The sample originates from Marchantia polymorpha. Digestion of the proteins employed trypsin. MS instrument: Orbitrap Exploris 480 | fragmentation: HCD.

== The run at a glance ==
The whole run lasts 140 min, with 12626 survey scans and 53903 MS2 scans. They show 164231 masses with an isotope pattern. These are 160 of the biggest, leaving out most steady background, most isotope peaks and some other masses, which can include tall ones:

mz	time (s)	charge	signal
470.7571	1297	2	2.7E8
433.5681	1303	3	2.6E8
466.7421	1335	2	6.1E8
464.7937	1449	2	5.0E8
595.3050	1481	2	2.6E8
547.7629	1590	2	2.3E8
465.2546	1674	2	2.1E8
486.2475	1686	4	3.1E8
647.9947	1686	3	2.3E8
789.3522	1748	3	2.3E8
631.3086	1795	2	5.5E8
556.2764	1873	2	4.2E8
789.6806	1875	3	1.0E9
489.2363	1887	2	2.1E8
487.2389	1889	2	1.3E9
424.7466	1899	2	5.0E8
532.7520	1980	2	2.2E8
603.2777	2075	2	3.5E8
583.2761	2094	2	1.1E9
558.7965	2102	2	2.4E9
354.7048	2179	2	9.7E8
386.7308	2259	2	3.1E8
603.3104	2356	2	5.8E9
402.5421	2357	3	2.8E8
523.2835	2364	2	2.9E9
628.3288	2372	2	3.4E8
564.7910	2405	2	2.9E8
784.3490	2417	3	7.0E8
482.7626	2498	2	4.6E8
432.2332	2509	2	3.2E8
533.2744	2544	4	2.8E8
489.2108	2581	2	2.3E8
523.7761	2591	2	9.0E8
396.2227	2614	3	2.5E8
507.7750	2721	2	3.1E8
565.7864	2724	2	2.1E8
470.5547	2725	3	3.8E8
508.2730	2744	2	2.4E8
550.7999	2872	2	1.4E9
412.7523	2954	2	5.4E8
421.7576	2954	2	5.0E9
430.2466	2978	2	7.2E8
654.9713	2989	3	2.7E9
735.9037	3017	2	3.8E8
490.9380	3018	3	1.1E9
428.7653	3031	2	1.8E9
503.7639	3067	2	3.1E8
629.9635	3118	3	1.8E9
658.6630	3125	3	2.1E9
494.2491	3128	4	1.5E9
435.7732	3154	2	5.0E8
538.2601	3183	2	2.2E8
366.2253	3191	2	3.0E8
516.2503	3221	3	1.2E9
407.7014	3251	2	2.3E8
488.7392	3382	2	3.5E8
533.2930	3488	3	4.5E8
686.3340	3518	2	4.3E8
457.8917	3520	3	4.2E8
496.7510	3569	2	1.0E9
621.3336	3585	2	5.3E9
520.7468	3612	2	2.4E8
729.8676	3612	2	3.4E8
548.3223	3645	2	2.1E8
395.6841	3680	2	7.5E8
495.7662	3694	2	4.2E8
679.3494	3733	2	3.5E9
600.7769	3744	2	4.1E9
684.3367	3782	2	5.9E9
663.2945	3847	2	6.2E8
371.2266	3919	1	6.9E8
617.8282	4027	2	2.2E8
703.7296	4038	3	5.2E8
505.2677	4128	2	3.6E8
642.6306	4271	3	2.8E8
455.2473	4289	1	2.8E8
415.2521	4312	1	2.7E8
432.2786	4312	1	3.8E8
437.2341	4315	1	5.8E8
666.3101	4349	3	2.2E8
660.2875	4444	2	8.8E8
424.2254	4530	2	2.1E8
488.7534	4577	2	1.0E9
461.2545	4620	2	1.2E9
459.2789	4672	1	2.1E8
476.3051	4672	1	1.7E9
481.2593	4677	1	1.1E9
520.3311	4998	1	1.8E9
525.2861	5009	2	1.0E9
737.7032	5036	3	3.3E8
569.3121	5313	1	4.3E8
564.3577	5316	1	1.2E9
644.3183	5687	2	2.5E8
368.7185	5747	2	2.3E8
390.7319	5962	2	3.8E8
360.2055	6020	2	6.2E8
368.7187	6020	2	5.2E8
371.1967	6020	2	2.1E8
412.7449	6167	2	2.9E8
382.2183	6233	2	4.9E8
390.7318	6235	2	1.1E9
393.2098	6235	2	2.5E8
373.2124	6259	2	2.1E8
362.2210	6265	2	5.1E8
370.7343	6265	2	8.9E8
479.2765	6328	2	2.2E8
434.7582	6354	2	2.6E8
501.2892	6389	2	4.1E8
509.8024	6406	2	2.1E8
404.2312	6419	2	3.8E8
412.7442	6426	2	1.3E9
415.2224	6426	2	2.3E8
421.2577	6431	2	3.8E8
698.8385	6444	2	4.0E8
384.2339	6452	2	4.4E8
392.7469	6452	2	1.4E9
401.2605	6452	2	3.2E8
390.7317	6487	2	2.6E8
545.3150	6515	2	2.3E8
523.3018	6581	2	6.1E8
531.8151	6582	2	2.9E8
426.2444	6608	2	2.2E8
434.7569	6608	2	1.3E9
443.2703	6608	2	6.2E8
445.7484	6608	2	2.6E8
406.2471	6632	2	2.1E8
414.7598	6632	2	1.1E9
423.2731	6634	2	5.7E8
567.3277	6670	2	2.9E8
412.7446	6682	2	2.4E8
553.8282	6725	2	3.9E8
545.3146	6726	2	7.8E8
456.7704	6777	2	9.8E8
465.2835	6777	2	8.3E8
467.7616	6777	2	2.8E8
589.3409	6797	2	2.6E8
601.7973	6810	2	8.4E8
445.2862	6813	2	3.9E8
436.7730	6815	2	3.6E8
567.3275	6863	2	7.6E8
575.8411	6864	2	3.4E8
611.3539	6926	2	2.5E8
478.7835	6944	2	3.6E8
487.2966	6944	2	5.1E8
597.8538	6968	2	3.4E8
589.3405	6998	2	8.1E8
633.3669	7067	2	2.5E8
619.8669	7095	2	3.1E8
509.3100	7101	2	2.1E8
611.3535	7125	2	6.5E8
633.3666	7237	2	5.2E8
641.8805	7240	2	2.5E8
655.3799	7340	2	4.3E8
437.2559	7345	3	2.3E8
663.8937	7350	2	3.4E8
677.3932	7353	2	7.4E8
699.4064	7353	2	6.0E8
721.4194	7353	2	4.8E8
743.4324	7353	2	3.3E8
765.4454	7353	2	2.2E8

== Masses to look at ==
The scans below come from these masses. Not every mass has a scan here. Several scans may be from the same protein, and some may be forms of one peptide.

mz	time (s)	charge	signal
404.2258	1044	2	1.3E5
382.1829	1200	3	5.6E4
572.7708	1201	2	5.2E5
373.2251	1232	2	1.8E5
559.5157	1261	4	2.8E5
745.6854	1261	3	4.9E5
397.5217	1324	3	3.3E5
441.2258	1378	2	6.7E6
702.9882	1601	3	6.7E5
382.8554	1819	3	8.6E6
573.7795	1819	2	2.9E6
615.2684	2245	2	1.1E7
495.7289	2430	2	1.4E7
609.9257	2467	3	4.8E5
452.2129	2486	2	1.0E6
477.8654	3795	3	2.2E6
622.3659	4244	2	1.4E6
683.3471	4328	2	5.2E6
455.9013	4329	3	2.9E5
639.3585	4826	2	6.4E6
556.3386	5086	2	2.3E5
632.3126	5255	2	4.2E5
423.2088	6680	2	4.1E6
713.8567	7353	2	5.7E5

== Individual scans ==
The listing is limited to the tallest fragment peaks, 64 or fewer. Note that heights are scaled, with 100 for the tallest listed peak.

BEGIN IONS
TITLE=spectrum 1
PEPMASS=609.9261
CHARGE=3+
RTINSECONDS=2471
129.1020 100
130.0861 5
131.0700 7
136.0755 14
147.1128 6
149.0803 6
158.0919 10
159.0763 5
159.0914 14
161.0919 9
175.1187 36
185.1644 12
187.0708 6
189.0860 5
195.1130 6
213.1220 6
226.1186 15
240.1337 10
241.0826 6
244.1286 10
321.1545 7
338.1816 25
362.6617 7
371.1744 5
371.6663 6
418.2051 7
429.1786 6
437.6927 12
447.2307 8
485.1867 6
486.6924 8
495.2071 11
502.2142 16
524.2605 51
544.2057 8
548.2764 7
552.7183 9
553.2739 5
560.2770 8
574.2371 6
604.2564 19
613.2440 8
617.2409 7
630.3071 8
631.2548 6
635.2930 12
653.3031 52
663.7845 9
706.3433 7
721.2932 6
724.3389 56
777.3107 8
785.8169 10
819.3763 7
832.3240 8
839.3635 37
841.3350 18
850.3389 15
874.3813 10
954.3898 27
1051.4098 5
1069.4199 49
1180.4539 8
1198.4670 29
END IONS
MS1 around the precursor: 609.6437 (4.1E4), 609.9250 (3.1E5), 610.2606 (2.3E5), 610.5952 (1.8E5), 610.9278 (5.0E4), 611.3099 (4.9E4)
Fragment annotation: [(136.0755, "immonium Y"), (158.0919, "y1-17"), (159.0763, "int(DA-28)"), (159.0914, "immonium W"), (175.1187, "y1"), (187.0708, "int(DA)"), (240.1337, "b2-18"), (244.1286, "int(DK)"), (321.1545, "y2-17"), (338.1816, "y2"), (371.1744, "b6-18^2"), (371.6663, "b6-17^2"), (429.1786, "b7-17^2"), (437.6927, "b7^2"), (485.1867, "b4-17"), (486.6924, "b8-17^2"), (495.2071, "b8^2"), (502.2142, "b4"), (524.2605, "y3"), (544.2057, "b9-17^2"), (552.7183, "b9^2"), (604.2564, "p-17^3"), (630.3071, "b5"), (635.2930, "y4-18"), (653.3031, "y4"), (663.7845, "y10^2"), (721.2932, "y11^2"), (724.3389, "y5"), (777.3107, "y12-17^2"), (785.8169, "y12^2"), (839.3635, "y6"), (841.3350, "y13-18^2"), (850.3389, "y13^2"), (874.3813, "b7"), (954.3898, "y7"), (1051.4098, "y8-18"), (1069.4199, "y8"), (1180.4539, "y9-18"), (1198.4670, "y9")]
Peptide: KEEDKEDDDAEWYR
Confidence: firm, 99%

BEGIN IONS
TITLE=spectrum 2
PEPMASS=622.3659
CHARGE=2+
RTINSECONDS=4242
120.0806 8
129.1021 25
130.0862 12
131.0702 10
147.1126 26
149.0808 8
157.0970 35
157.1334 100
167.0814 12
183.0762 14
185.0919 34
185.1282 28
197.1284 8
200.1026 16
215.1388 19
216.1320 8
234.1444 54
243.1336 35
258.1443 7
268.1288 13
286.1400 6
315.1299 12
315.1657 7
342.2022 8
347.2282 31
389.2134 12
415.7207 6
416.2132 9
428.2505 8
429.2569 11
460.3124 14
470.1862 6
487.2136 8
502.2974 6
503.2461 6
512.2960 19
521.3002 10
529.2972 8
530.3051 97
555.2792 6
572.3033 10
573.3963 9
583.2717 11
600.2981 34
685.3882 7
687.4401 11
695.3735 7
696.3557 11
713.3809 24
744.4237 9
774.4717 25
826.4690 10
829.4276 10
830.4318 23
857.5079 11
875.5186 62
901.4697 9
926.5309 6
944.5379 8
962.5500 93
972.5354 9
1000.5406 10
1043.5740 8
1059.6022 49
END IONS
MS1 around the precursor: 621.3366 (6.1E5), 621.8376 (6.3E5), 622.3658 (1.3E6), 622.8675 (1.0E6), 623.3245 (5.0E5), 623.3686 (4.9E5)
Fragment annotation: [(129.1021, "y1-18"), (130.0862, "y1-17"), (147.1126, "y1"), (157.0970, "int(PS-28)"), (157.1334, "a2"), (167.0814, "int(PS-18)"), (185.0919, "int(PS)"), (185.1282, "b2"), (216.1320, "y2-18"), (234.1444, "y2"), (268.1288, "int(PST-18)"), (286.1400, "int(PST)"), (315.1657, "int(SNL)"), (347.2282, "y3"), (416.2132, "int(TSNL)"), (428.2505, "int(SNLI)"), (429.2569, "y8-18^2"), (460.3124, "y4"), (487.2136, "int(PSTSN)"), (521.3002, "y10-18^2"), (530.3051, "y10^2"), (573.3963, "y5"), (600.2981, "int(PSTSNL)"), (687.4401, "y6"), (774.4717, "y7"), (857.5079, "y8-18"), (875.5186, "y8"), (944.5379, "y9-18"), (962.5500, "y9"), (1059.6022, "y10")]
Peptide: ALPSTSNLIISK
Confidence: firm, 99%

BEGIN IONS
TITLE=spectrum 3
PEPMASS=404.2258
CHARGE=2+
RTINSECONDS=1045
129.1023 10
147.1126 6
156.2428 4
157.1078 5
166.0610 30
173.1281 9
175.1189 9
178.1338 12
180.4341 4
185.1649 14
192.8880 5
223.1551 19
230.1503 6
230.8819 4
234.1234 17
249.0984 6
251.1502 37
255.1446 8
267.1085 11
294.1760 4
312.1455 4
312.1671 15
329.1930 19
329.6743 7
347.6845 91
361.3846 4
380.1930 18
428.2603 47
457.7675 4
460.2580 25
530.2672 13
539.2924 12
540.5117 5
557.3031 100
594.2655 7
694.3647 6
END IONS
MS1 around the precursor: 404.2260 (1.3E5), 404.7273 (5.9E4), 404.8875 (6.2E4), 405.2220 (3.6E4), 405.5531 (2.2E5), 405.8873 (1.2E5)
Fragment annotation: [(157.1078, "y1-18"), (175.1189, "y1"), (223.1551, "a2"), (249.0984, "int(HE-18)"), (251.1502, "b2"), (255.1446, "y2-17"), (267.1085, "int(HE)"), (312.1671, "y3-17"), (329.1930, "y3"), (347.6845, "y6^2"), (380.1930, "b3"), (428.2603, "y4"), (539.2924, "y5-18"), (557.3031, "y5"), (694.3647, "y6")]
Peptide: LHEVGPR
Confidence: firm, 99%

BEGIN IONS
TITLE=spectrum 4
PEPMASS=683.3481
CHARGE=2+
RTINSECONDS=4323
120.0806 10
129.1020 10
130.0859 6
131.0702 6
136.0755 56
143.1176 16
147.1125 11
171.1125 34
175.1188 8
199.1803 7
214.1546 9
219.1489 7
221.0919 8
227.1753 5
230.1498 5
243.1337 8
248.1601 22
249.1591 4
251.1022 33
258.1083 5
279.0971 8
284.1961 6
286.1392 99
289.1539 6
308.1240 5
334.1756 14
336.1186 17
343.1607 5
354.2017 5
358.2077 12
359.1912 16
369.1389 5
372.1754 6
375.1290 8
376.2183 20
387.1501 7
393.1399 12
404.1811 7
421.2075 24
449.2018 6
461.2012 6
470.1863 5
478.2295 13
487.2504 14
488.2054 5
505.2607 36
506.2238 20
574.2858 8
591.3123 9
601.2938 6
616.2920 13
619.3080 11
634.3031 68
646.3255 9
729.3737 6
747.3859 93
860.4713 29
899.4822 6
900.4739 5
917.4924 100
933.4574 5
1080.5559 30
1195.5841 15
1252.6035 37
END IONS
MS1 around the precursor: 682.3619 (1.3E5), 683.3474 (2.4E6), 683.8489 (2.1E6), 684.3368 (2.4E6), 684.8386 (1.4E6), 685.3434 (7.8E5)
Fragment annotation: [(129.1020, "y1-18"), (130.0859, "y1-17"), (136.0755, "immonium Y"), (143.1176, "a2"), (147.1125, "y1"), (171.1125, "b2"), (199.1803, "int(LI-28)"), (221.0919, "int(YG)"), (227.1753, "int(LI)"), (230.1498, "y2-18"), (243.1337, "int(IE)"), (248.1601, "y2"), (251.1022, "int(DY-28)"), (258.1083, "int(EQ)"), (279.0971, "int(DY)"), (284.1961, "int(GLI)"), (286.1392, "b3"), (334.1756, "int(YGL)"), (336.1186, "int(GDY)"), (358.2077, "y3-18"), (359.1912, "y3-17"), (369.1389, "int(EEQ-18)"), (372.1754, "int(IEE)"), (376.2183, "y3"), (387.1501, "int(EEQ)"), (393.1399, "int(GDYG)"), (421.2075, "a4"), (449.2018, "b4"), (478.2295, "a5"), (487.2504, "y4-18"), (505.2607, "y4"), (506.2238, "b5"), (591.3123, "a6"), (601.2938, "b6-18"), (616.2920, "y5-18"), (619.3080, "b6"), (634.3031, "y5"), (729.3737, "y6-18"), (747.3859, "y6"), (860.4713, "y7"), (899.4822, "y8-18"), (900.4739, "y8-17"), (917.4924, "y8"), (1080.5559, "y9"), (1195.5841, "y10"), (1252.6035, "y11")]
Peptide: LGDYGLIEEQTK
Confidence: firm, 99%

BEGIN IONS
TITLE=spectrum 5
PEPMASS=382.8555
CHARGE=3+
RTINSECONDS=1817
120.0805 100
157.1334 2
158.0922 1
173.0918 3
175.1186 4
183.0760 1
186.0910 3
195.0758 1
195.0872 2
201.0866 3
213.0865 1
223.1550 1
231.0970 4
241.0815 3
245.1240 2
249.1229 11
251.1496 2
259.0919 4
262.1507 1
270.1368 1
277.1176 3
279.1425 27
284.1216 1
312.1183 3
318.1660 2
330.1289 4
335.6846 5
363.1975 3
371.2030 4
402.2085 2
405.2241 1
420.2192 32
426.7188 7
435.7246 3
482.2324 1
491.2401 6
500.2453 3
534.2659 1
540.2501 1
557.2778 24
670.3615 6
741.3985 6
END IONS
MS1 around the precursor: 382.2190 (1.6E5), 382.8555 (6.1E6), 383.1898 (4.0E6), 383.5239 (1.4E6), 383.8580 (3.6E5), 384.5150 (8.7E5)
Fragment annotation: [(120.0805, "immonium F"), (158.0922, "y1-17"), (173.0918, "int(EA-28)"), (175.1186, "y1"), (183.0760, "int(EA-18)"), (195.0872, "int(HG)"), (201.0866, "int(EA)"), (223.1550, "int(LH-28)"), (231.0970, "int(EE-28)"), (241.0815, "int(EE-18)"), (245.1240, "y2-17"), (249.1229, "a2"), (251.1496, "int(LH)"), (259.0919, "int(EE)"), (262.1507, "y2"), (270.1368, "y5-18^2"), (277.1176, "b2"), (279.1425, "y5^2"), (312.1183, "int(EEA-18)"), (330.1289, "int(EEA)"), (335.6846, "y6^2"), (363.1975, "y3"), (371.2030, "y7^2"), (402.2085, "y4-18"), (420.2192, "y4"), (426.7188, "y8-18^2"), (435.7246, "y8^2"), (491.2401, "y9-18^2"), (500.2453, "y9^2"), (540.2501, "y5-17"), (557.2778, "y5"), (670.3615, "y6"), (741.3985, "y7")]
Peptide: FEEALHGTSR
Confidence: firm, 99%

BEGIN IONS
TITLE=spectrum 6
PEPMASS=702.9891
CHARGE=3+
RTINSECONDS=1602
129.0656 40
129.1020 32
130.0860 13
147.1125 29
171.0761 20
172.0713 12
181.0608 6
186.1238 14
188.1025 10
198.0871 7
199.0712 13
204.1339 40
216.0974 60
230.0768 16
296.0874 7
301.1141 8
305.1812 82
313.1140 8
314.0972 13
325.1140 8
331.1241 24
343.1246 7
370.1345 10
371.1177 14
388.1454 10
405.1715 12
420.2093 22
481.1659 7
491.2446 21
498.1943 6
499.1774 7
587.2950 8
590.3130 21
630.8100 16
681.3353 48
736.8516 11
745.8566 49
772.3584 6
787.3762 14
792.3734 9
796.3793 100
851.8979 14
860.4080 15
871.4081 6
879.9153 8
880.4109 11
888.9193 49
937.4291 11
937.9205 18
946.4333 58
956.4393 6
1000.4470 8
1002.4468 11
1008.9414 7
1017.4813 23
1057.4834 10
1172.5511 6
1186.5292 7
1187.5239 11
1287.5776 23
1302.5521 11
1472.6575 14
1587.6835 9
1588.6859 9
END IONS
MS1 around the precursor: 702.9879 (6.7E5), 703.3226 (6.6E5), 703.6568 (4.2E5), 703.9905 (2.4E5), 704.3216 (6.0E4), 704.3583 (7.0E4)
Fragment annotation: [(129.1020, "y1-18"), (130.0860, "y1-17"), (147.1125, "y1"), (186.1238, "y2-18"), (188.1025, "a2"), (198.0871, "b2-18"), (199.0712, "b2-17"), (204.1339, "y2"), (216.0974, "b2"), (230.0768, "int(ND)"), (301.1141, "int(DGQ)"), (305.1812, "y3"), (313.1140, "b3-18"), (314.0972, "b3-17"), (331.1241, "b3"), (370.1345, "b4-18"), (371.1177, "b4-17"), (388.1454, "b4"), (420.2093, "y4"), (491.2446, "y5"), (498.1943, "b5-18"), (499.1774, "b5-17"), (587.2950, "y11^2"), (590.3130, "y6"), (630.8100, "y12^2"), (681.3353, "y13^2"), (736.8516, "y14-18^2"), (745.8566, "y14^2"), (787.3762, "y15-18^2"), (792.3734, "y8"), (796.3793, "y15^2"), (851.8979, "y16-17^2"), (860.4080, "y16^2"), (879.9153, "y17-18^2"), (880.4109, "y17-17^2"), (888.9193, "y17^2"), (937.4291, "y18-18^2"), (937.9205, "y18-17^2"), (946.4333, "y18^2"), (1000.4470, "y10-17"), (1017.4813, "y10"), (1187.5239, "b11")]
Peptide: TNDGQTETSRPQSDVADTGK
Confidence: firm, 99%

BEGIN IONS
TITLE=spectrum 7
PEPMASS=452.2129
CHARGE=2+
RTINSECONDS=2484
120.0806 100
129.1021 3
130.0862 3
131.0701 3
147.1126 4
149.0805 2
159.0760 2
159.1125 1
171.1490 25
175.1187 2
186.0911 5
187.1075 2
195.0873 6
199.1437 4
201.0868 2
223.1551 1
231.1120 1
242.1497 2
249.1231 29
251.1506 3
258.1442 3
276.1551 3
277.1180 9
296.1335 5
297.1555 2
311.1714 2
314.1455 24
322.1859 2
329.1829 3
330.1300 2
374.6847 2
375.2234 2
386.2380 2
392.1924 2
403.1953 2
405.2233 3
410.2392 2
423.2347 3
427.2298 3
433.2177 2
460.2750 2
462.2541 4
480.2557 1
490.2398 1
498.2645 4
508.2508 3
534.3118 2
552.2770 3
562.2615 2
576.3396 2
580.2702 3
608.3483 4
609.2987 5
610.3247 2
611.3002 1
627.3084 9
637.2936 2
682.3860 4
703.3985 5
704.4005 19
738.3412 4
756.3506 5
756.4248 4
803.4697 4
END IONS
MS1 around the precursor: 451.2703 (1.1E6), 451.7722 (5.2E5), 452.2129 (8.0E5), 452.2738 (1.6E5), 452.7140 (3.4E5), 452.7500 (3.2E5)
Against scan 5, this peptide measures about 243.13 Da lighter. The peaks in common include that scan's b2. Moved by the same mass: that scan's y5 to 314.1455 (y3 here), y6 to 427.2298 (y4 here), y7 to 498.2645 (y5 here).
Fragment annotation: [(120.0806, "immonium F"), (159.0760, "y2-18"), (195.0873, "int(HG)"), (201.0868, "int(EA)"), (223.1551, "int(LH-28)"), (249.1231, "a2"), (251.1506, "int(LH)"), (277.1180, "b2"), (296.1335, "y3-18"), (314.1455, "y3"), (322.1859, "int(ALH)"), (330.1300, "int(EEA)"), (427.2298, "y4"), (480.2557, "y5-18"), (498.2645, "y5"), (609.2987, "y6-18"), (627.3084, "y6"), (738.3412, "y7-18"), (756.3506, "y7")]
Peptide: FEEALHGT
Confidence: firm, 99%

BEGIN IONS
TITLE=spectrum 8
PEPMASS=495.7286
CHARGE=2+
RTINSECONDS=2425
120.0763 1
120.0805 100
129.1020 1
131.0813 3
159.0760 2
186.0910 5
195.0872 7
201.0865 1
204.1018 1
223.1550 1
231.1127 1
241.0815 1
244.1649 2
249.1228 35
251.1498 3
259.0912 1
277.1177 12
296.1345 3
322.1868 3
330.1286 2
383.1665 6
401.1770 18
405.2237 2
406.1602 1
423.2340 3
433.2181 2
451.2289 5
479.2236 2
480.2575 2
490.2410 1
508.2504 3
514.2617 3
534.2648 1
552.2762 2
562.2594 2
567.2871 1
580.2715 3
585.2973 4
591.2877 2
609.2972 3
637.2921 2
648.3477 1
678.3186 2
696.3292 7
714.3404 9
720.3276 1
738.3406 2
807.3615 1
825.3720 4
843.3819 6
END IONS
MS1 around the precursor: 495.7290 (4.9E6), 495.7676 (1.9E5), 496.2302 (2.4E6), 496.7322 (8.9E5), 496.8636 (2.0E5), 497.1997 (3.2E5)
Relative to scan 7, the neutral mass is about 87.03 Da heavier. Recurring here: scan 7's b2. Moved by the same mass: scan 7's y3 to 401.1770 (y4 here), y4 to 514.2617 (y5 here), y5 to 585.2973 (y6 here), y6 to 714.3404 (y7 here), y7 to 843.3819 (y8 here).
Fragment annotation: [(120.0805, "immonium F"), (131.0813, "int(GT-28)"), (159.0760, "int(GT)"), (195.0872, "int(HG)"), (201.0865, "int(EA)"), (223.1550, "int(LH-28)"), (241.0815, "int(EE-18)"), (249.1228, "a2"), (251.1498, "int(LH)"), (259.0912, "int(EE)"), (277.1177, "b2"), (296.1345, "int(HGT)"), (322.1868, "int(ALH)"), (330.1286, "int(EEA)"), (383.1665, "y4-18"), (401.1770, "y4"), (406.1602, "b3"), (451.2289, "int(EALH)"), (514.2617, "y5"), (567.2871, "y6-18"), (585.2973, "y6"), (696.3292, "y7-18"), (714.3404, "y7"), (825.3720, "y8-18"), (843.3819, "y8")]
Peptide: FEEALHGTS
Confidence: firm, 99%

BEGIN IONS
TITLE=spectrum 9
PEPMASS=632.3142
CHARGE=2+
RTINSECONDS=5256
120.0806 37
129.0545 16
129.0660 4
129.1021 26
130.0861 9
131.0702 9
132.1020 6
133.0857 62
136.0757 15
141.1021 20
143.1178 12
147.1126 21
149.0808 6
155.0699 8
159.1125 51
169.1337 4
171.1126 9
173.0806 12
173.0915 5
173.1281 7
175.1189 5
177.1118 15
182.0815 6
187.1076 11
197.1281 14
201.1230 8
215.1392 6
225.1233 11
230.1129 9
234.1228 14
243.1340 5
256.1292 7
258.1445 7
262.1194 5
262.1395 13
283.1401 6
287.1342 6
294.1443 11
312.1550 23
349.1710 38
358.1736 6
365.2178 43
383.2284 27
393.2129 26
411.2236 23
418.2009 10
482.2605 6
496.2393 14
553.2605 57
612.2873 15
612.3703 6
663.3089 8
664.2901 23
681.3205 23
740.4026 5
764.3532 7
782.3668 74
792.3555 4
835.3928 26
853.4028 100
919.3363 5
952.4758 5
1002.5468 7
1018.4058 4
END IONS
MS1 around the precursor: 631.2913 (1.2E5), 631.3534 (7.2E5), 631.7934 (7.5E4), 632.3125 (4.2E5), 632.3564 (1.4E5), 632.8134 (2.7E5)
Fragment annotation: [(120.0806, "immonium F"), (129.1021, "y1-18"), (130.0861, "y1-17"), (143.1178, "int(VA-28)"), (147.1126, "y1"), (159.1125, "int(SV-28)"), (171.1126, "int(VA)"), (173.0915, "int(AT)"), (173.1281, "int(LS-28)"), (187.1076, "int(SV)"), (197.1281, "a2"), (201.1230, "int(LS)"), (225.1233, "b2"), (230.1129, "int(TQ)"), (258.1445, "int(SVA)"), (262.1395, "y2"), (287.1342, "int(TQG)"), (294.1443, "b3-18"), (312.1550, "b3"), (349.1710, "y3"), (358.1736, "int(ATQG)"), (383.2284, "a4"), (393.2129, "b4-18"), (411.2236, "b4"), (418.2009, "y8-18^2"), (482.2605, "b5"), (496.2393, "y4"), (553.2605, "y5"), (663.3089, "y6-18"), (664.2901, "y6-17"), (681.3205, "y6"), (764.3532, "y7-18"), (782.3668, "y7"), (835.3928, "y8-18"), (853.4028, "y8"), (952.4758, "y9")]
Peptide: [-17.0265]-QLSVATQGFSDK
Confidence: firm, 99%

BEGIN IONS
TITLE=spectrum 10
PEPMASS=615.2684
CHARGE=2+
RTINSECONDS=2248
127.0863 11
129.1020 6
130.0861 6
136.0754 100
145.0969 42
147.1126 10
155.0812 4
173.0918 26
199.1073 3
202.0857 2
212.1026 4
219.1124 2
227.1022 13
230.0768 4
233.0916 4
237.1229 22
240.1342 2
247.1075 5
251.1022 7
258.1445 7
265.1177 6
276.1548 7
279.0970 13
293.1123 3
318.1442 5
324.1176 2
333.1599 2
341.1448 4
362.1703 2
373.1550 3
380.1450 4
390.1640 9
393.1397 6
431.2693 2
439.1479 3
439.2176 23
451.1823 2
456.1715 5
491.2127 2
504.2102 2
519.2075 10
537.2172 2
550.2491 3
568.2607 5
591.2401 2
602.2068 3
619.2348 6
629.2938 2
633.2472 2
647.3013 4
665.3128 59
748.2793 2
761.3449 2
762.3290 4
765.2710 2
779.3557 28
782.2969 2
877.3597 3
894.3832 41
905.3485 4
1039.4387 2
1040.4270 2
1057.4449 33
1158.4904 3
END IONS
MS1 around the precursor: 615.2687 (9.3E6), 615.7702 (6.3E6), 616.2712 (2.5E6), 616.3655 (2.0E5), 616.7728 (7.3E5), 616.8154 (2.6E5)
Fragment annotation: [(129.1020, "y1-18"), (130.0861, "y1-17"), (136.0754, "immonium Y"), (145.0969, "a2"), (147.1126, "y1"), (155.0812, "b2-18"), (173.0918, "b2"), (199.1073, "int(PE-28)"), (212.1026, "int(NP)"), (227.1022, "int(PE)"), (230.0768, "int(DN)"), (237.1229, "int(TY-28)"), (247.1075, "int(TY-18)"), (251.1022, "int(YD-28)"), (258.1445, "y2-18"), (265.1177, "int(TY)"), (276.1548, "y2"), (279.0970, "int(YD)"), (293.1123, "int(EY)"), (318.1442, "b3-18"), (333.1599, "y5^2"), (341.1448, "int(NPE)"), (380.1450, "int(TYD)"), (390.1640, "int(PEY)"), (393.1397, "int(YDN)"), (439.2176, "y3"), (451.1823, "b4"), (456.1715, "int(DNPE)"), (504.2102, "int(NPEY)"), (519.2075, "int(PEYE)"), (550.2491, "y4-18"), (568.2607, "y4"), (647.3013, "y5-18"), (665.3128, "y5"), (761.3449, "y6-18"), (762.3290, "y6-17"), (779.3557, "y6"), (877.3597, "y7-17"), (894.3832, "y7"), (1039.4387, "y8-18"), (1040.4270, "y8-17"), (1057.4449, "y8"), (1158.4904, "y9")]
Peptide: ATYDNPEYEK
Confidence: firm, 99%

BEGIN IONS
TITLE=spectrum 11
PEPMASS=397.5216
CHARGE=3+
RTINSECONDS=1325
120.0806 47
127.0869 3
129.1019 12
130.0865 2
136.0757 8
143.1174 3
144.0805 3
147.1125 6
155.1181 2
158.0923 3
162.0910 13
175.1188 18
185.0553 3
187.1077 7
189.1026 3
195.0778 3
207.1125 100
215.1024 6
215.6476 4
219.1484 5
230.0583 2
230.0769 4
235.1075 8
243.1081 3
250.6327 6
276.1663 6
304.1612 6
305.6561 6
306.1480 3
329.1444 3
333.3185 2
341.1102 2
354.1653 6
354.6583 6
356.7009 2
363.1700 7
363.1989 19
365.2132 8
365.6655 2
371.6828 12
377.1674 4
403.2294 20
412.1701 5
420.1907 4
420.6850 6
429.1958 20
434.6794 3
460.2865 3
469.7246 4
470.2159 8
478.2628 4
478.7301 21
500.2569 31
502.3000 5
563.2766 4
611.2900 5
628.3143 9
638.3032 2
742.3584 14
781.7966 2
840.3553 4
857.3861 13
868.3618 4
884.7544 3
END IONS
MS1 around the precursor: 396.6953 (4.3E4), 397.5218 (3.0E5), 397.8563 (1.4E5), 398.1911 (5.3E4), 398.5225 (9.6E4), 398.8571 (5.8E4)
Fragment annotation: [(120.0806, "immonium F"), (158.0923, "y1-17"), (175.1188, "y1"), (187.1077, "int(VD-28)"), (207.1125, "a2"), (215.1024, "int(VD)"), (230.0769, "int(DN)"), (235.1075, "b2"), (243.1081, "int(NQ)"), (250.6327, "y4^2"), (276.1663, "y2"), (305.6561, "y5-18^2"), (306.1480, "y5-17^2"), (329.1444, "int(VDN)"), (363.1700, "y6-17^2"), (363.1989, "y3"), (371.6828, "y6^2"), (420.1907, "y7-18^2"), (420.6850, "y7-17^2"), (429.1958, "y7^2"), (469.7246, "y8-18^2"), (470.2159, "y8-17^2"), (478.7301, "y8^2"), (500.2569, "y4"), (611.2900, "y5-17"), (628.3143, "y5"), (742.3584, "y6"), (840.3553, "y7-17"), (857.3861, "y7")]
Peptide: SFVDNQHSTR
Confidence: firm, 99%

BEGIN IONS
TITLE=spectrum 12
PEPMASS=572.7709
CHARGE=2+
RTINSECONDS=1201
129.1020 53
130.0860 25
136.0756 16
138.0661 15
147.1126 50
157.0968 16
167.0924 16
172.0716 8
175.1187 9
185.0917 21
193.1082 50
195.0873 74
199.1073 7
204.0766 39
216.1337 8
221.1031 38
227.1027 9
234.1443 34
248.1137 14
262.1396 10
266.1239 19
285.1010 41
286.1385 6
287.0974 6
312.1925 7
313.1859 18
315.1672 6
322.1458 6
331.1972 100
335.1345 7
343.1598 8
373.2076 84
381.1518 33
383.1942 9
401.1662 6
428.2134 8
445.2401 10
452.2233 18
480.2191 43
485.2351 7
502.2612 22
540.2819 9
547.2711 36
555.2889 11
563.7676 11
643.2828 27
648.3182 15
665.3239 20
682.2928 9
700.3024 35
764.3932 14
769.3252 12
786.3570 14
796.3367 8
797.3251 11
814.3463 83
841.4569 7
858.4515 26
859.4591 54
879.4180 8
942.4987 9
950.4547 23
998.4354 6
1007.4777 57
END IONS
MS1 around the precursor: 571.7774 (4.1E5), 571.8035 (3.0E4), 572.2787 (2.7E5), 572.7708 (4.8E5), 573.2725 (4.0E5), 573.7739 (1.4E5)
Fragment annotation: [(129.1020, "y1-18"), (130.0860, "y1-17"), (136.0756, "immonium Y"), (147.1126, "y1"), (157.0968, "int(PS-28)"), (167.0924, "a2"), (172.0716, "int(GN)"), (185.0917, "int(PS)"), (195.0873, "b2"), (216.1337, "y2-18"), (234.1443, "y2"), (248.1137, "b3-18"), (266.1239, "b3"), (286.1385, "int(ADV)"), (313.1859, "y3-18"), (322.1458, "b6^2"), (331.1972, "y3"), (335.1345, "int(YGN)"), (343.1598, "int(GADV)"), (381.1518, "b4"), (428.2134, "y4-17"), (445.2401, "y4"), (452.2233, "a5"), (480.2191, "b5"), (485.2351, "y5-17"), (502.2612, "y5"), (563.7676, "p-18^2"), (643.2828, "b6"), (665.3239, "y6"), (682.2928, "b7-18"), (700.3024, "b7"), (764.3932, "y7"), (786.3570, "a8"), (796.3367, "b8-18"), (797.3251, "b8-17"), (814.3463, "b8"), (879.4180, "y8"), (950.4547, "y9"), (998.4354, "b10"), (1007.4777, "y10")]
Peptide: HGADVYGNPSK
Confidence: firm, 99%

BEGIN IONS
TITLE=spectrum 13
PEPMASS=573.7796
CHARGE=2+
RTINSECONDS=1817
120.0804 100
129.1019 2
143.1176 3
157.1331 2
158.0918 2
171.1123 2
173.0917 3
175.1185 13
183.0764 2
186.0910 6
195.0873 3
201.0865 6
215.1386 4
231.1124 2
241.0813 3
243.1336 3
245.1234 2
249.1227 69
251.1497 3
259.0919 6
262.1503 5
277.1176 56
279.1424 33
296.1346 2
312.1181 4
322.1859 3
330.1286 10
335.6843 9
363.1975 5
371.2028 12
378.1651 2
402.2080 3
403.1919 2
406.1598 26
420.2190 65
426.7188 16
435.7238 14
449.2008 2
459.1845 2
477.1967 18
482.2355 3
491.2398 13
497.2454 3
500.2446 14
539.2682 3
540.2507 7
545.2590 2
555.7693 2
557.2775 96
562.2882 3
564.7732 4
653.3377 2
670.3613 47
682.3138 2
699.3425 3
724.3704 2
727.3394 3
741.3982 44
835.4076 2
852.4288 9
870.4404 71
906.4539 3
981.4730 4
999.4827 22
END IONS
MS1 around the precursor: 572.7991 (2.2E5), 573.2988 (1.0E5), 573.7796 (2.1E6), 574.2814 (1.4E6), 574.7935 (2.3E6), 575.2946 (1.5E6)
Same neutral mass as scan 5, in a different charge state and at about the same time. Recurring here: scan 5's y5, y5^2, y6, y6^2, y7, y7^2, y8^2 and y9^2.
Fragment annotation: [(120.0804, "immonium F"), (158.0918, "y1-17"), (173.0917, "int(EA-28)"), (175.1185, "y1"), (183.0764, "int(EA-18)"), (195.0873, "int(HG)"), (201.0865, "int(EA)"), (241.0813, "int(EE-18)"), (245.1234, "y2-17"), (249.1227, "a2"), (251.1497, "int(LH)"), (259.0919, "int(EE)"), (262.1503, "y2"), (277.1176, "b2"), (279.1424, "y5^2"), (296.1346, "int(HGT)"), (312.1181, "int(EEA-18)"), (322.1859, "int(ALH)"), (330.1286, "int(EEA)"), (335.6843, "y6^2"), (363.1975, "y3"), (371.2028, "y7^2"), (378.1651, "a3"), (402.2080, "y4-18"), (403.1919, "y4-17"), (406.1598, "b3"), (420.2190, "y4"), (426.7188, "y8-18^2"), (435.7238, "y8^2"), (449.2008, "a4"), (459.1845, "b4-18"), (477.1967, "b4"), (491.2398, "y9-18^2"), (500.2446, "y9^2"), (539.2682, "y5-18"), (540.2507, "y5-17"), (557.2775, "y5"), (564.7732, "p-18^2"), (653.3377, "y6-17"), (670.3613, "y6"), (699.3425, "a6"), (724.3704, "y7-17"), (727.3394, "b6"), (741.3982, "y7"), (852.4288, "y8-18"), (870.4404, "y8"), (981.4730, "y9-18"), (999.4827, "y9")]
Peptide: FEEALHGTSR
Confidence: firm, 99%

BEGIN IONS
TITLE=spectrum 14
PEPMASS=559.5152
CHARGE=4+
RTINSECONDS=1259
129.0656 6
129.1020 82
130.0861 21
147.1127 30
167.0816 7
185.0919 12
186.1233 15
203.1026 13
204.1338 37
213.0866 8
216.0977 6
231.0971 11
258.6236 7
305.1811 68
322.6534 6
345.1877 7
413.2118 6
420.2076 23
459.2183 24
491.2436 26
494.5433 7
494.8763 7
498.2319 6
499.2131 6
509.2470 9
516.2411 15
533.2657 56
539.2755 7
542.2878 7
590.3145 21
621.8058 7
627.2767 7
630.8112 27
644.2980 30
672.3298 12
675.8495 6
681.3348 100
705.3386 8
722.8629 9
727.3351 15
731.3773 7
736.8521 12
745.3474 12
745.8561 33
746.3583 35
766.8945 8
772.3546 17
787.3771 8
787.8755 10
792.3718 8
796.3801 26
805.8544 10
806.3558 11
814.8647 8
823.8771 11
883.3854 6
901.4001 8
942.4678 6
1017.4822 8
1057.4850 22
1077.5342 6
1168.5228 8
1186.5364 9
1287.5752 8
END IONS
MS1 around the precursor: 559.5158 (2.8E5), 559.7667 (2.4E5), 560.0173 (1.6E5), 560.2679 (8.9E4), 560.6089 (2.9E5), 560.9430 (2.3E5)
Against scan 6, the neutral mass is about 128.09 Da heavier. Shared peaks include that scan's y5, y6, y8, y10, y12^2, y13^2, y14^2 and y15^2. Moved by the same mass: scan 6's b3 to 459.2183 (b4 here), b4 to 516.2411 (b5 here).
Fragment annotation: [(129.1020, "y1-18"), (130.0861, "y1-17"), (147.1127, "y1"), (186.1233, "y2-18"), (203.1026, "int(TE-28)"), (204.1338, "y2"), (213.0866, "int(TE-18)"), (216.0977, "int(TN)"), (231.0971, "int(TE)"), (258.6236, "b5^2"), (305.1811, "y3"), (322.6534, "b6^2"), (345.1877, "int(TSR)"), (420.2076, "y4"), (459.2183, "b4"), (491.2436, "y5"), (498.2319, "b5-18"), (499.2131, "b5-17"), (509.2470, "y10^2"), (516.2411, "b5"), (590.3145, "y6"), (621.8058, "y12-18^2"), (627.2767, "b6-17"), (630.8112, "y12^2"), (644.2980, "b6"), (672.3298, "y13-18^2"), (681.3348, "y13^2"), (705.3386, "y7"), (727.3351, "b7-18"), (736.8521, "y14-18^2"), (745.3474, "b7"), (745.8561, "y14^2"), (746.3583, "y14^2 M+1"), (787.3771, "y15-18^2"), (787.8755, "y15-18^2 M+1"), (792.3718, "y8"), (796.3801, "y15^2"), (814.8647, "b15-17^2"), (1017.4822, "y10")]
Peptide: KTNDGQTETSRPQSDVADTGK
Confidence: firm, 99%

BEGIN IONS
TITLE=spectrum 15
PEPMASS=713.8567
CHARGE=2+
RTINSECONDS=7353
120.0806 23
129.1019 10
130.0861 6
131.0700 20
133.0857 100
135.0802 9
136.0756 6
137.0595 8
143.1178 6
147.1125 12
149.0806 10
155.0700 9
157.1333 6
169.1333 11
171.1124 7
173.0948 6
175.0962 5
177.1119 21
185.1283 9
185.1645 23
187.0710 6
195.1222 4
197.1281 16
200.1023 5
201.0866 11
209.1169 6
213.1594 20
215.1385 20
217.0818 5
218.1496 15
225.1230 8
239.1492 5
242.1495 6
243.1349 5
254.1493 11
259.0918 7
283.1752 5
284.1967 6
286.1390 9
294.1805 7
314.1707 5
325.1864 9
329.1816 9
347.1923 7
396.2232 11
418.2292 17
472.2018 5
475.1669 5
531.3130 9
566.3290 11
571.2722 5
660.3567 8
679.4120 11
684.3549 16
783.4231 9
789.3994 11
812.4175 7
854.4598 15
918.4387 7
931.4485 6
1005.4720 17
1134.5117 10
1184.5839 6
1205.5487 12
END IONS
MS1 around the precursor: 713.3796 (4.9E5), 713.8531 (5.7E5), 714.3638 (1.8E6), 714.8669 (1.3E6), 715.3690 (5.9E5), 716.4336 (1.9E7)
Fragment annotation: [(120.0806, "immonium F"), (129.1019, "y1-18"), (130.0861, "y1-17"), (147.1125, "y1"), (215.1385, "a2"), (225.1230, "b2-18"), (243.1349, "b2"), (294.1805, "y2"), (812.4175, "y6"), (1184.5839, "y10")]
Peptide: ELGDSLEEFLFK
Confidence: fair, 80%

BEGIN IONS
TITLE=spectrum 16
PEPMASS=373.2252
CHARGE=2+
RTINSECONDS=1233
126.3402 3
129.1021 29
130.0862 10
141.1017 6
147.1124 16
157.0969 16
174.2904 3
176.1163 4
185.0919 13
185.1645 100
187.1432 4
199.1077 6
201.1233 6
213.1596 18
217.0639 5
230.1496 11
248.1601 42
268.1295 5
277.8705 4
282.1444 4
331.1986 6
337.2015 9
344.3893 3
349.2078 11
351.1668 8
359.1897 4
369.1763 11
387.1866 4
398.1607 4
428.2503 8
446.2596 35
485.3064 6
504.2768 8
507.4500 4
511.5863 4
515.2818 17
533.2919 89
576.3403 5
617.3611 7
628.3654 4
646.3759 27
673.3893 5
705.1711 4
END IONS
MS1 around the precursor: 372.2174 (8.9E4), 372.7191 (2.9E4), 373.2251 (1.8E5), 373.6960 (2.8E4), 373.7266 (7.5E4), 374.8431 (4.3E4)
Fragment annotation: [(129.1021, "y1-18"), (130.0862, "y1-17"), (147.1124, "y1"), (157.0969, "int(SP-28)"), (185.0919, "int(SP)"), (185.1645, "a2"), (199.1077, "int(PT)"), (201.1233, "int(IS)"), (213.1596, "b2"), (230.1496, "y2-18"), (248.1601, "y2"), (331.1986, "y3-18"), (349.2078, "y3"), (387.1866, "int(SPTT)"), (428.2503, "y4-18"), (446.2596, "y4"), (515.2818, "y5-18"), (533.2919, "y5"), (628.3654, "y6-18"), (646.3759, "y6")]
Peptide: VISPTTK
Confidence: firm, 99%

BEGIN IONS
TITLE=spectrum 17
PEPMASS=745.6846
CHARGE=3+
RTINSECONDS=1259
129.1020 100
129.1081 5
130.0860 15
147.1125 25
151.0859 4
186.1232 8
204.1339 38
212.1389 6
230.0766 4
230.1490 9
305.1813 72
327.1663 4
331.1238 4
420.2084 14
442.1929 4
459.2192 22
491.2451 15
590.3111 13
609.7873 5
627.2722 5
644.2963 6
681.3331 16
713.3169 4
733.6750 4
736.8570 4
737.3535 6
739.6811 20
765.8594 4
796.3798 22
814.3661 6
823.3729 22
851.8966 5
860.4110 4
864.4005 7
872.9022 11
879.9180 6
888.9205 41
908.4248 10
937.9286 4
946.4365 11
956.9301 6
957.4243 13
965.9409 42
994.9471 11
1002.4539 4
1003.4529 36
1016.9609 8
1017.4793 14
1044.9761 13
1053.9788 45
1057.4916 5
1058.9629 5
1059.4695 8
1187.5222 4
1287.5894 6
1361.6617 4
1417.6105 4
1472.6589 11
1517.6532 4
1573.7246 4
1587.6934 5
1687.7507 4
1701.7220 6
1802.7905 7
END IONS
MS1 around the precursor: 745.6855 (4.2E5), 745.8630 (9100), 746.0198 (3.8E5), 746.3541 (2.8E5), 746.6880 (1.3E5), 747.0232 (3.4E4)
The same neutral mass as scan 14, at another charge and at about the same time. Recurring here: that scan's y2, y3, y4, y5, y6, y10, y13^2 and y15^2.
Fragment annotation: [(129.1020, "y1-18"), (130.0860, "y1-17"), (147.1125, "y1"), (186.1232, "y2-18"), (204.1339, "y2"), (212.1389, "b2-18"), (230.0766, "int(ND)"), (230.1490, "b2"), (305.1813, "y3"), (327.1663, "b3-17"), (331.1238, "int(TND)"), (420.2084, "y4"), (442.1929, "b4-17"), (459.2192, "b4"), (491.2451, "y5"), (590.3111, "y6"), (609.7873, "b11^2"), (627.2722, "b6-17"), (644.2963, "b6"), (681.3331, "y13^2"), (736.8570, "y14-18^2"), (737.3535, "y14-18^2 M+1"), (739.6811, "p-18^3"), (765.8594, "b14^2"), (796.3798, "y15^2"), (814.3661, "b15-18^2"), (823.3729, "b15^2"), (851.8966, "y16-17^2"), (860.4110, "y16^2"), (864.4005, "b16-17^2"), (872.9022, "b16^2"), (879.9180, "y17-18^2"), (888.9205, "y17^2"), (908.4248, "b17^2"), (937.9286, "y18-17^2"), (946.4365, "y18^2"), (956.9301, "b18-18^2"), (957.4243, "b9-18"), (965.9409, "b18^2"), (994.9471, "y19-17^2"), (1003.4529, "y19^2"), (1017.4793, "y10"), (1044.9761, "b20^2"), (1053.9788, "y20^2"), (1361.6617, "y13")]
Peptide: KTNDGQTETSRPQSDVADTGK
Confidence: firm, 99%

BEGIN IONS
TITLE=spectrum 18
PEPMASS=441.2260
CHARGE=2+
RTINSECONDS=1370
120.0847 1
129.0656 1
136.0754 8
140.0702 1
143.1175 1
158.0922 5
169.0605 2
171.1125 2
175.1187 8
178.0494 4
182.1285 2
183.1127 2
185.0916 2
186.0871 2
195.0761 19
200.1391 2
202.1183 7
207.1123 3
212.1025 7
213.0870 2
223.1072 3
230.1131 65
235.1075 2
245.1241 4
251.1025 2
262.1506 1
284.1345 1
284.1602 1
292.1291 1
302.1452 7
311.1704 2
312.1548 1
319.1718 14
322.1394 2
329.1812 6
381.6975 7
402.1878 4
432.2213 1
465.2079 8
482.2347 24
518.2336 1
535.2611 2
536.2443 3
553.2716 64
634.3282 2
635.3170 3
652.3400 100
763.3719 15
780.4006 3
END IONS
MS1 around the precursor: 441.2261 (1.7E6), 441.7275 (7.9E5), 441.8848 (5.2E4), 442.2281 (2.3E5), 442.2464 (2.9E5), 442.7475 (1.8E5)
Fragment annotation: [(136.0754, "immonium Y"), (143.1175, "int(VA-28)"), (158.0922, "y1-17"), (171.1125, "int(VA)"), (175.1187, "y1"), (202.1183, "a2"), (207.1123, "int(AY-28)"), (212.1025, "b2-18"), (213.0870, "b2-17"), (230.1131, "b2"), (235.1075, "int(AY)"), (245.1241, "y2-17"), (262.1506, "y2"), (292.1291, "int(AYG)"), (302.1452, "y3-17"), (311.1704, "b3-18"), (312.1548, "b3-17"), (319.1718, "y3"), (329.1812, "b3"), (381.6975, "y7-18^2"), (432.2213, "p-18^2"), (465.2079, "y4-17"), (482.2347, "y4"), (535.2611, "y5-18"), (536.2443, "y5-17"), (553.2716, "y5"), (634.3282, "y6-18"), (635.3170, "y6-17"), (652.3400, "y6"), (763.3719, "y7-17"), (780.4006, "y7")]
Peptide: TQVAYGSR
Confidence: firm, 99%

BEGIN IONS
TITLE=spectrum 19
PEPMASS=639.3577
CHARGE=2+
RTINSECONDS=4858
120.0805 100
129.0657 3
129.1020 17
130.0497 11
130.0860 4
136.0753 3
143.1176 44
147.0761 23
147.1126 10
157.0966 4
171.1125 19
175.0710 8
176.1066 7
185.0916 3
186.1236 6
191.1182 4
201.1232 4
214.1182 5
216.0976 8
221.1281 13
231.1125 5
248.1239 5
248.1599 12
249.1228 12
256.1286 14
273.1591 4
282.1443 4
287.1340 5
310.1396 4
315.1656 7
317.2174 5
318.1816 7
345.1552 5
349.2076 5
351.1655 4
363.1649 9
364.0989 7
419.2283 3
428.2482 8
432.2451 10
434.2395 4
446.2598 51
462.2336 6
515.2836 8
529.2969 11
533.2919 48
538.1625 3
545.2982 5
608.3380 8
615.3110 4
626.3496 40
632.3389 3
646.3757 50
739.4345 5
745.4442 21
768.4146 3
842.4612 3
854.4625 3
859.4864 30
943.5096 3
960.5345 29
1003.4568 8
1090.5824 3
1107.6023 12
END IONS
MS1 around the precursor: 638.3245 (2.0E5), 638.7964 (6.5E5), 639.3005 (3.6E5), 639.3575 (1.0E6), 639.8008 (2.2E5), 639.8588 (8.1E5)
Relative to scan 16, the neutral mass is about 532.27 Da heavier. Shared peaks include that scan's y1, y2, y3, y4, y5 and y6.
Fragment annotation: [(120.0805, "immonium F"), (129.1020, "y1-18"), (130.0860, "y1-17"), (143.1176, "a2"), (147.1126, "y1"), (157.0966, "int(SP-28)"), (171.1125, "b2"), (185.0916, "int(SP)"), (186.1236, "int(NV-28)"), (201.1232, "int(IS)"), (214.1182, "int(NV)"), (216.0976, "int(TN)"), (221.1281, "int(FT-28)"), (231.1125, "int(FT-18)"), (248.1599, "y2"), (249.1228, "int(FT)"), (315.1656, "int(TNV)"), (318.1816, "b3"), (345.1552, "int(FTN-18)"), (349.2076, "y3"), (363.1649, "int(FTN)"), (419.2283, "b4"), (428.2482, "y4-18"), (446.2598, "y4"), (462.2336, "int(FTNV)"), (515.2836, "y5-18"), (533.2919, "y5"), (545.2982, "y10-18^2"), (615.3110, "b6-17"), (632.3389, "b6"), (646.3757, "y6"), (745.4442, "y7"), (842.4612, "y8-17"), (859.4864, "y8"), (943.5096, "y9-17"), (960.5345, "y9"), (1090.5824, "y10-17"), (1107.6023, "y10")]
Peptide: GIFTNVISPTTK
Confidence: firm, 99%

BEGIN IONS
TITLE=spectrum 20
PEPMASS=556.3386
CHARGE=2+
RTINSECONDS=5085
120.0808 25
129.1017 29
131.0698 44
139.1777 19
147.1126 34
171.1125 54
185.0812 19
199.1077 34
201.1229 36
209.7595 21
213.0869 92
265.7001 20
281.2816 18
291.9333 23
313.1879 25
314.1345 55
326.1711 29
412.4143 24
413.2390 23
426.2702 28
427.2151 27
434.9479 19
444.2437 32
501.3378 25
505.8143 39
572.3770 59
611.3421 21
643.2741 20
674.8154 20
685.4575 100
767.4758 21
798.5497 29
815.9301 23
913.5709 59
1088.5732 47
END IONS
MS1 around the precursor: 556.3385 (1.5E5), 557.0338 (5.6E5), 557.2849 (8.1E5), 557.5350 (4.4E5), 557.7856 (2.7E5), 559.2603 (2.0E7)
Fragment annotation: [(129.1017, "y1-18"), (147.1126, "y1"), (171.1125, "a2"), (199.1077, "b2"), (213.0869, "int(PD)"), (313.1879, "int(ALQ)"), (314.1345, "b3"), (326.1711, "int(PDI)"), (413.2390, "int(DIIA)"), (426.2702, "int(IALQ)"), (427.2151, "b4"), (501.3378, "y4"), (505.8143, "y9^2"), (572.3770, "y5"), (611.3421, "b6"), (685.4575, "y6"), (798.5497, "y7"), (913.5709, "y8")]
Peptide: TPDIIALQIK
Confidence: firm, 99%

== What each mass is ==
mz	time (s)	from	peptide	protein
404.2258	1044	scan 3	LHEVGPR	Brix domain-containing protein (A0AAF6BP19)
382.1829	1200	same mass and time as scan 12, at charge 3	HGADVYGNPSK	Vacuolar protein sorting-associated protein 54 C-terminal domain-containing protein (A0AAF6BGL7)
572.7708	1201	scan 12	HGADVYGNPSK	Vacuolar protein sorting-associated protein 54 C-terminal domain-containing protein (A0AAF6BGL7)
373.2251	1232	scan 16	VISPTTK	Sedoheptulose-1,7-bisphosphatase, chloroplastic (A0A176VK27)
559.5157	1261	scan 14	KTNDGQTETSRPQSDVADTGK	Vacuolar protein sorting-associated protein 54 C-terminal domain-containing protein (A0AAF6BGL7)
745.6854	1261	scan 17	KTNDGQTETSRPQSDVADTGK	Vacuolar protein sorting-associated protein 54 C-terminal domain-containing protein (A0AAF6BGL7)
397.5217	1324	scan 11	SFVDNQHSTR	Vacuolar protein sorting-associated protein 54 C-terminal domain-containing protein (A0AAF6BGL7)
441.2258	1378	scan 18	TQVAYGSR	Sedoheptulose-1,7-bisphosphatase, chloroplastic (A0A176VK27)
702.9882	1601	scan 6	TNDGQTETSRPQSDVADTGK	Vacuolar protein sorting-associated protein 54 C-terminal domain-containing protein (A0AAF6BGL7)
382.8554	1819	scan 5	FEEALHGTSR	Sedoheptulose-1,7-bisphosphatase, chloroplastic (A0A176VK27)
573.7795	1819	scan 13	FEEALHGTSR	Sedoheptulose-1,7-bisphosphatase, chloroplastic (A0A176VK27)
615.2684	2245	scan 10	ATYDNPEYEK	Sedoheptulose-1,7-bisphosphatase, chloroplastic (A0A176VK27)
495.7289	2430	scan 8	FEEALHGTS	Sedoheptulose-1,7-bisphosphatase, chloroplastic (A0A176VK27)
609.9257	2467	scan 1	KEEDKEDDDAEWYR	Brix domain-containing protein (A0AAF6BP19)
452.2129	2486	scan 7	FEEALHGT	Sedoheptulose-1,7-bisphosphatase, chloroplastic (A0A176VK27)
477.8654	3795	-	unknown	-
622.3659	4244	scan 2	ALPSTSNLIISK	Vacuolar protein sorting-associated protein 54 C-terminal domain-containing protein (A0AAF6BGL7)
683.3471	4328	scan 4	LGDYGLIEEQTK	non-specific serine/threonine protein kinase (A0A176VW87)
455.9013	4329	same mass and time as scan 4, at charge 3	LGDYGLIEEQTK	non-specific serine/threonine protein kinase (A0A176VW87)
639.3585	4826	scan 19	GIFTNVISPTTK	Sedoheptulose-1,7-bisphosphatase, chloroplastic (A0A176VK27)
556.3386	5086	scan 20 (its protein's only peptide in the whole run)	TPDIIALQIK	AAA+ ATPase domain-containing protein (A0AAF6BLB7) (rests on one peptide)
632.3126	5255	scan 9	[-17.0265]-QLSVATQGFSDK	non-specific serine/threonine protein kinase (A0A176VW87)
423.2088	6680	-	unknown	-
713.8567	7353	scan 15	ELGDSLEEFLFK (uncertain)	Sedoheptulose-1,7-bisphosphatase, chloroplastic (A0A176VK27), if the peptide is right

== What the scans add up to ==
- Scans 1 and 3: 2 peptides of Brix domain-containing protein (Mp_6g06030, A0AAF6BP19). These scans cover residues 268-274 and 369-382 of its 497 residues.
- Scans 2, 6, 11, 12, 14 and 17: 5 peptides of Vacuolar protein sorting-associated protein 54 C-terminal domain-containing protein (Mp_5g09490, A0AAF6BGL7). These scans cover residues 10-20, 568-579, 669-678 and 795-815 of its 1140 residues.
- Scans 4 and 9: 2 peptides of non-specific serine/threonine protein kinase (AXG93_523s1220, A0A176VW87). These scans cover residues 408-419 and 558-569 of its 726 residues.
- Scans 5, 7, 8, 10, 13, 16, 18 and 19: 7 peptides of Sedoheptulose-1,7-bisphosphatase, chloroplastic (AXG93_868s1570, A0A176VK27). These scans cover residues 272-281, 312-323, 365-372 and 378-387 of its 396 residues. Scan 15 may belong here too.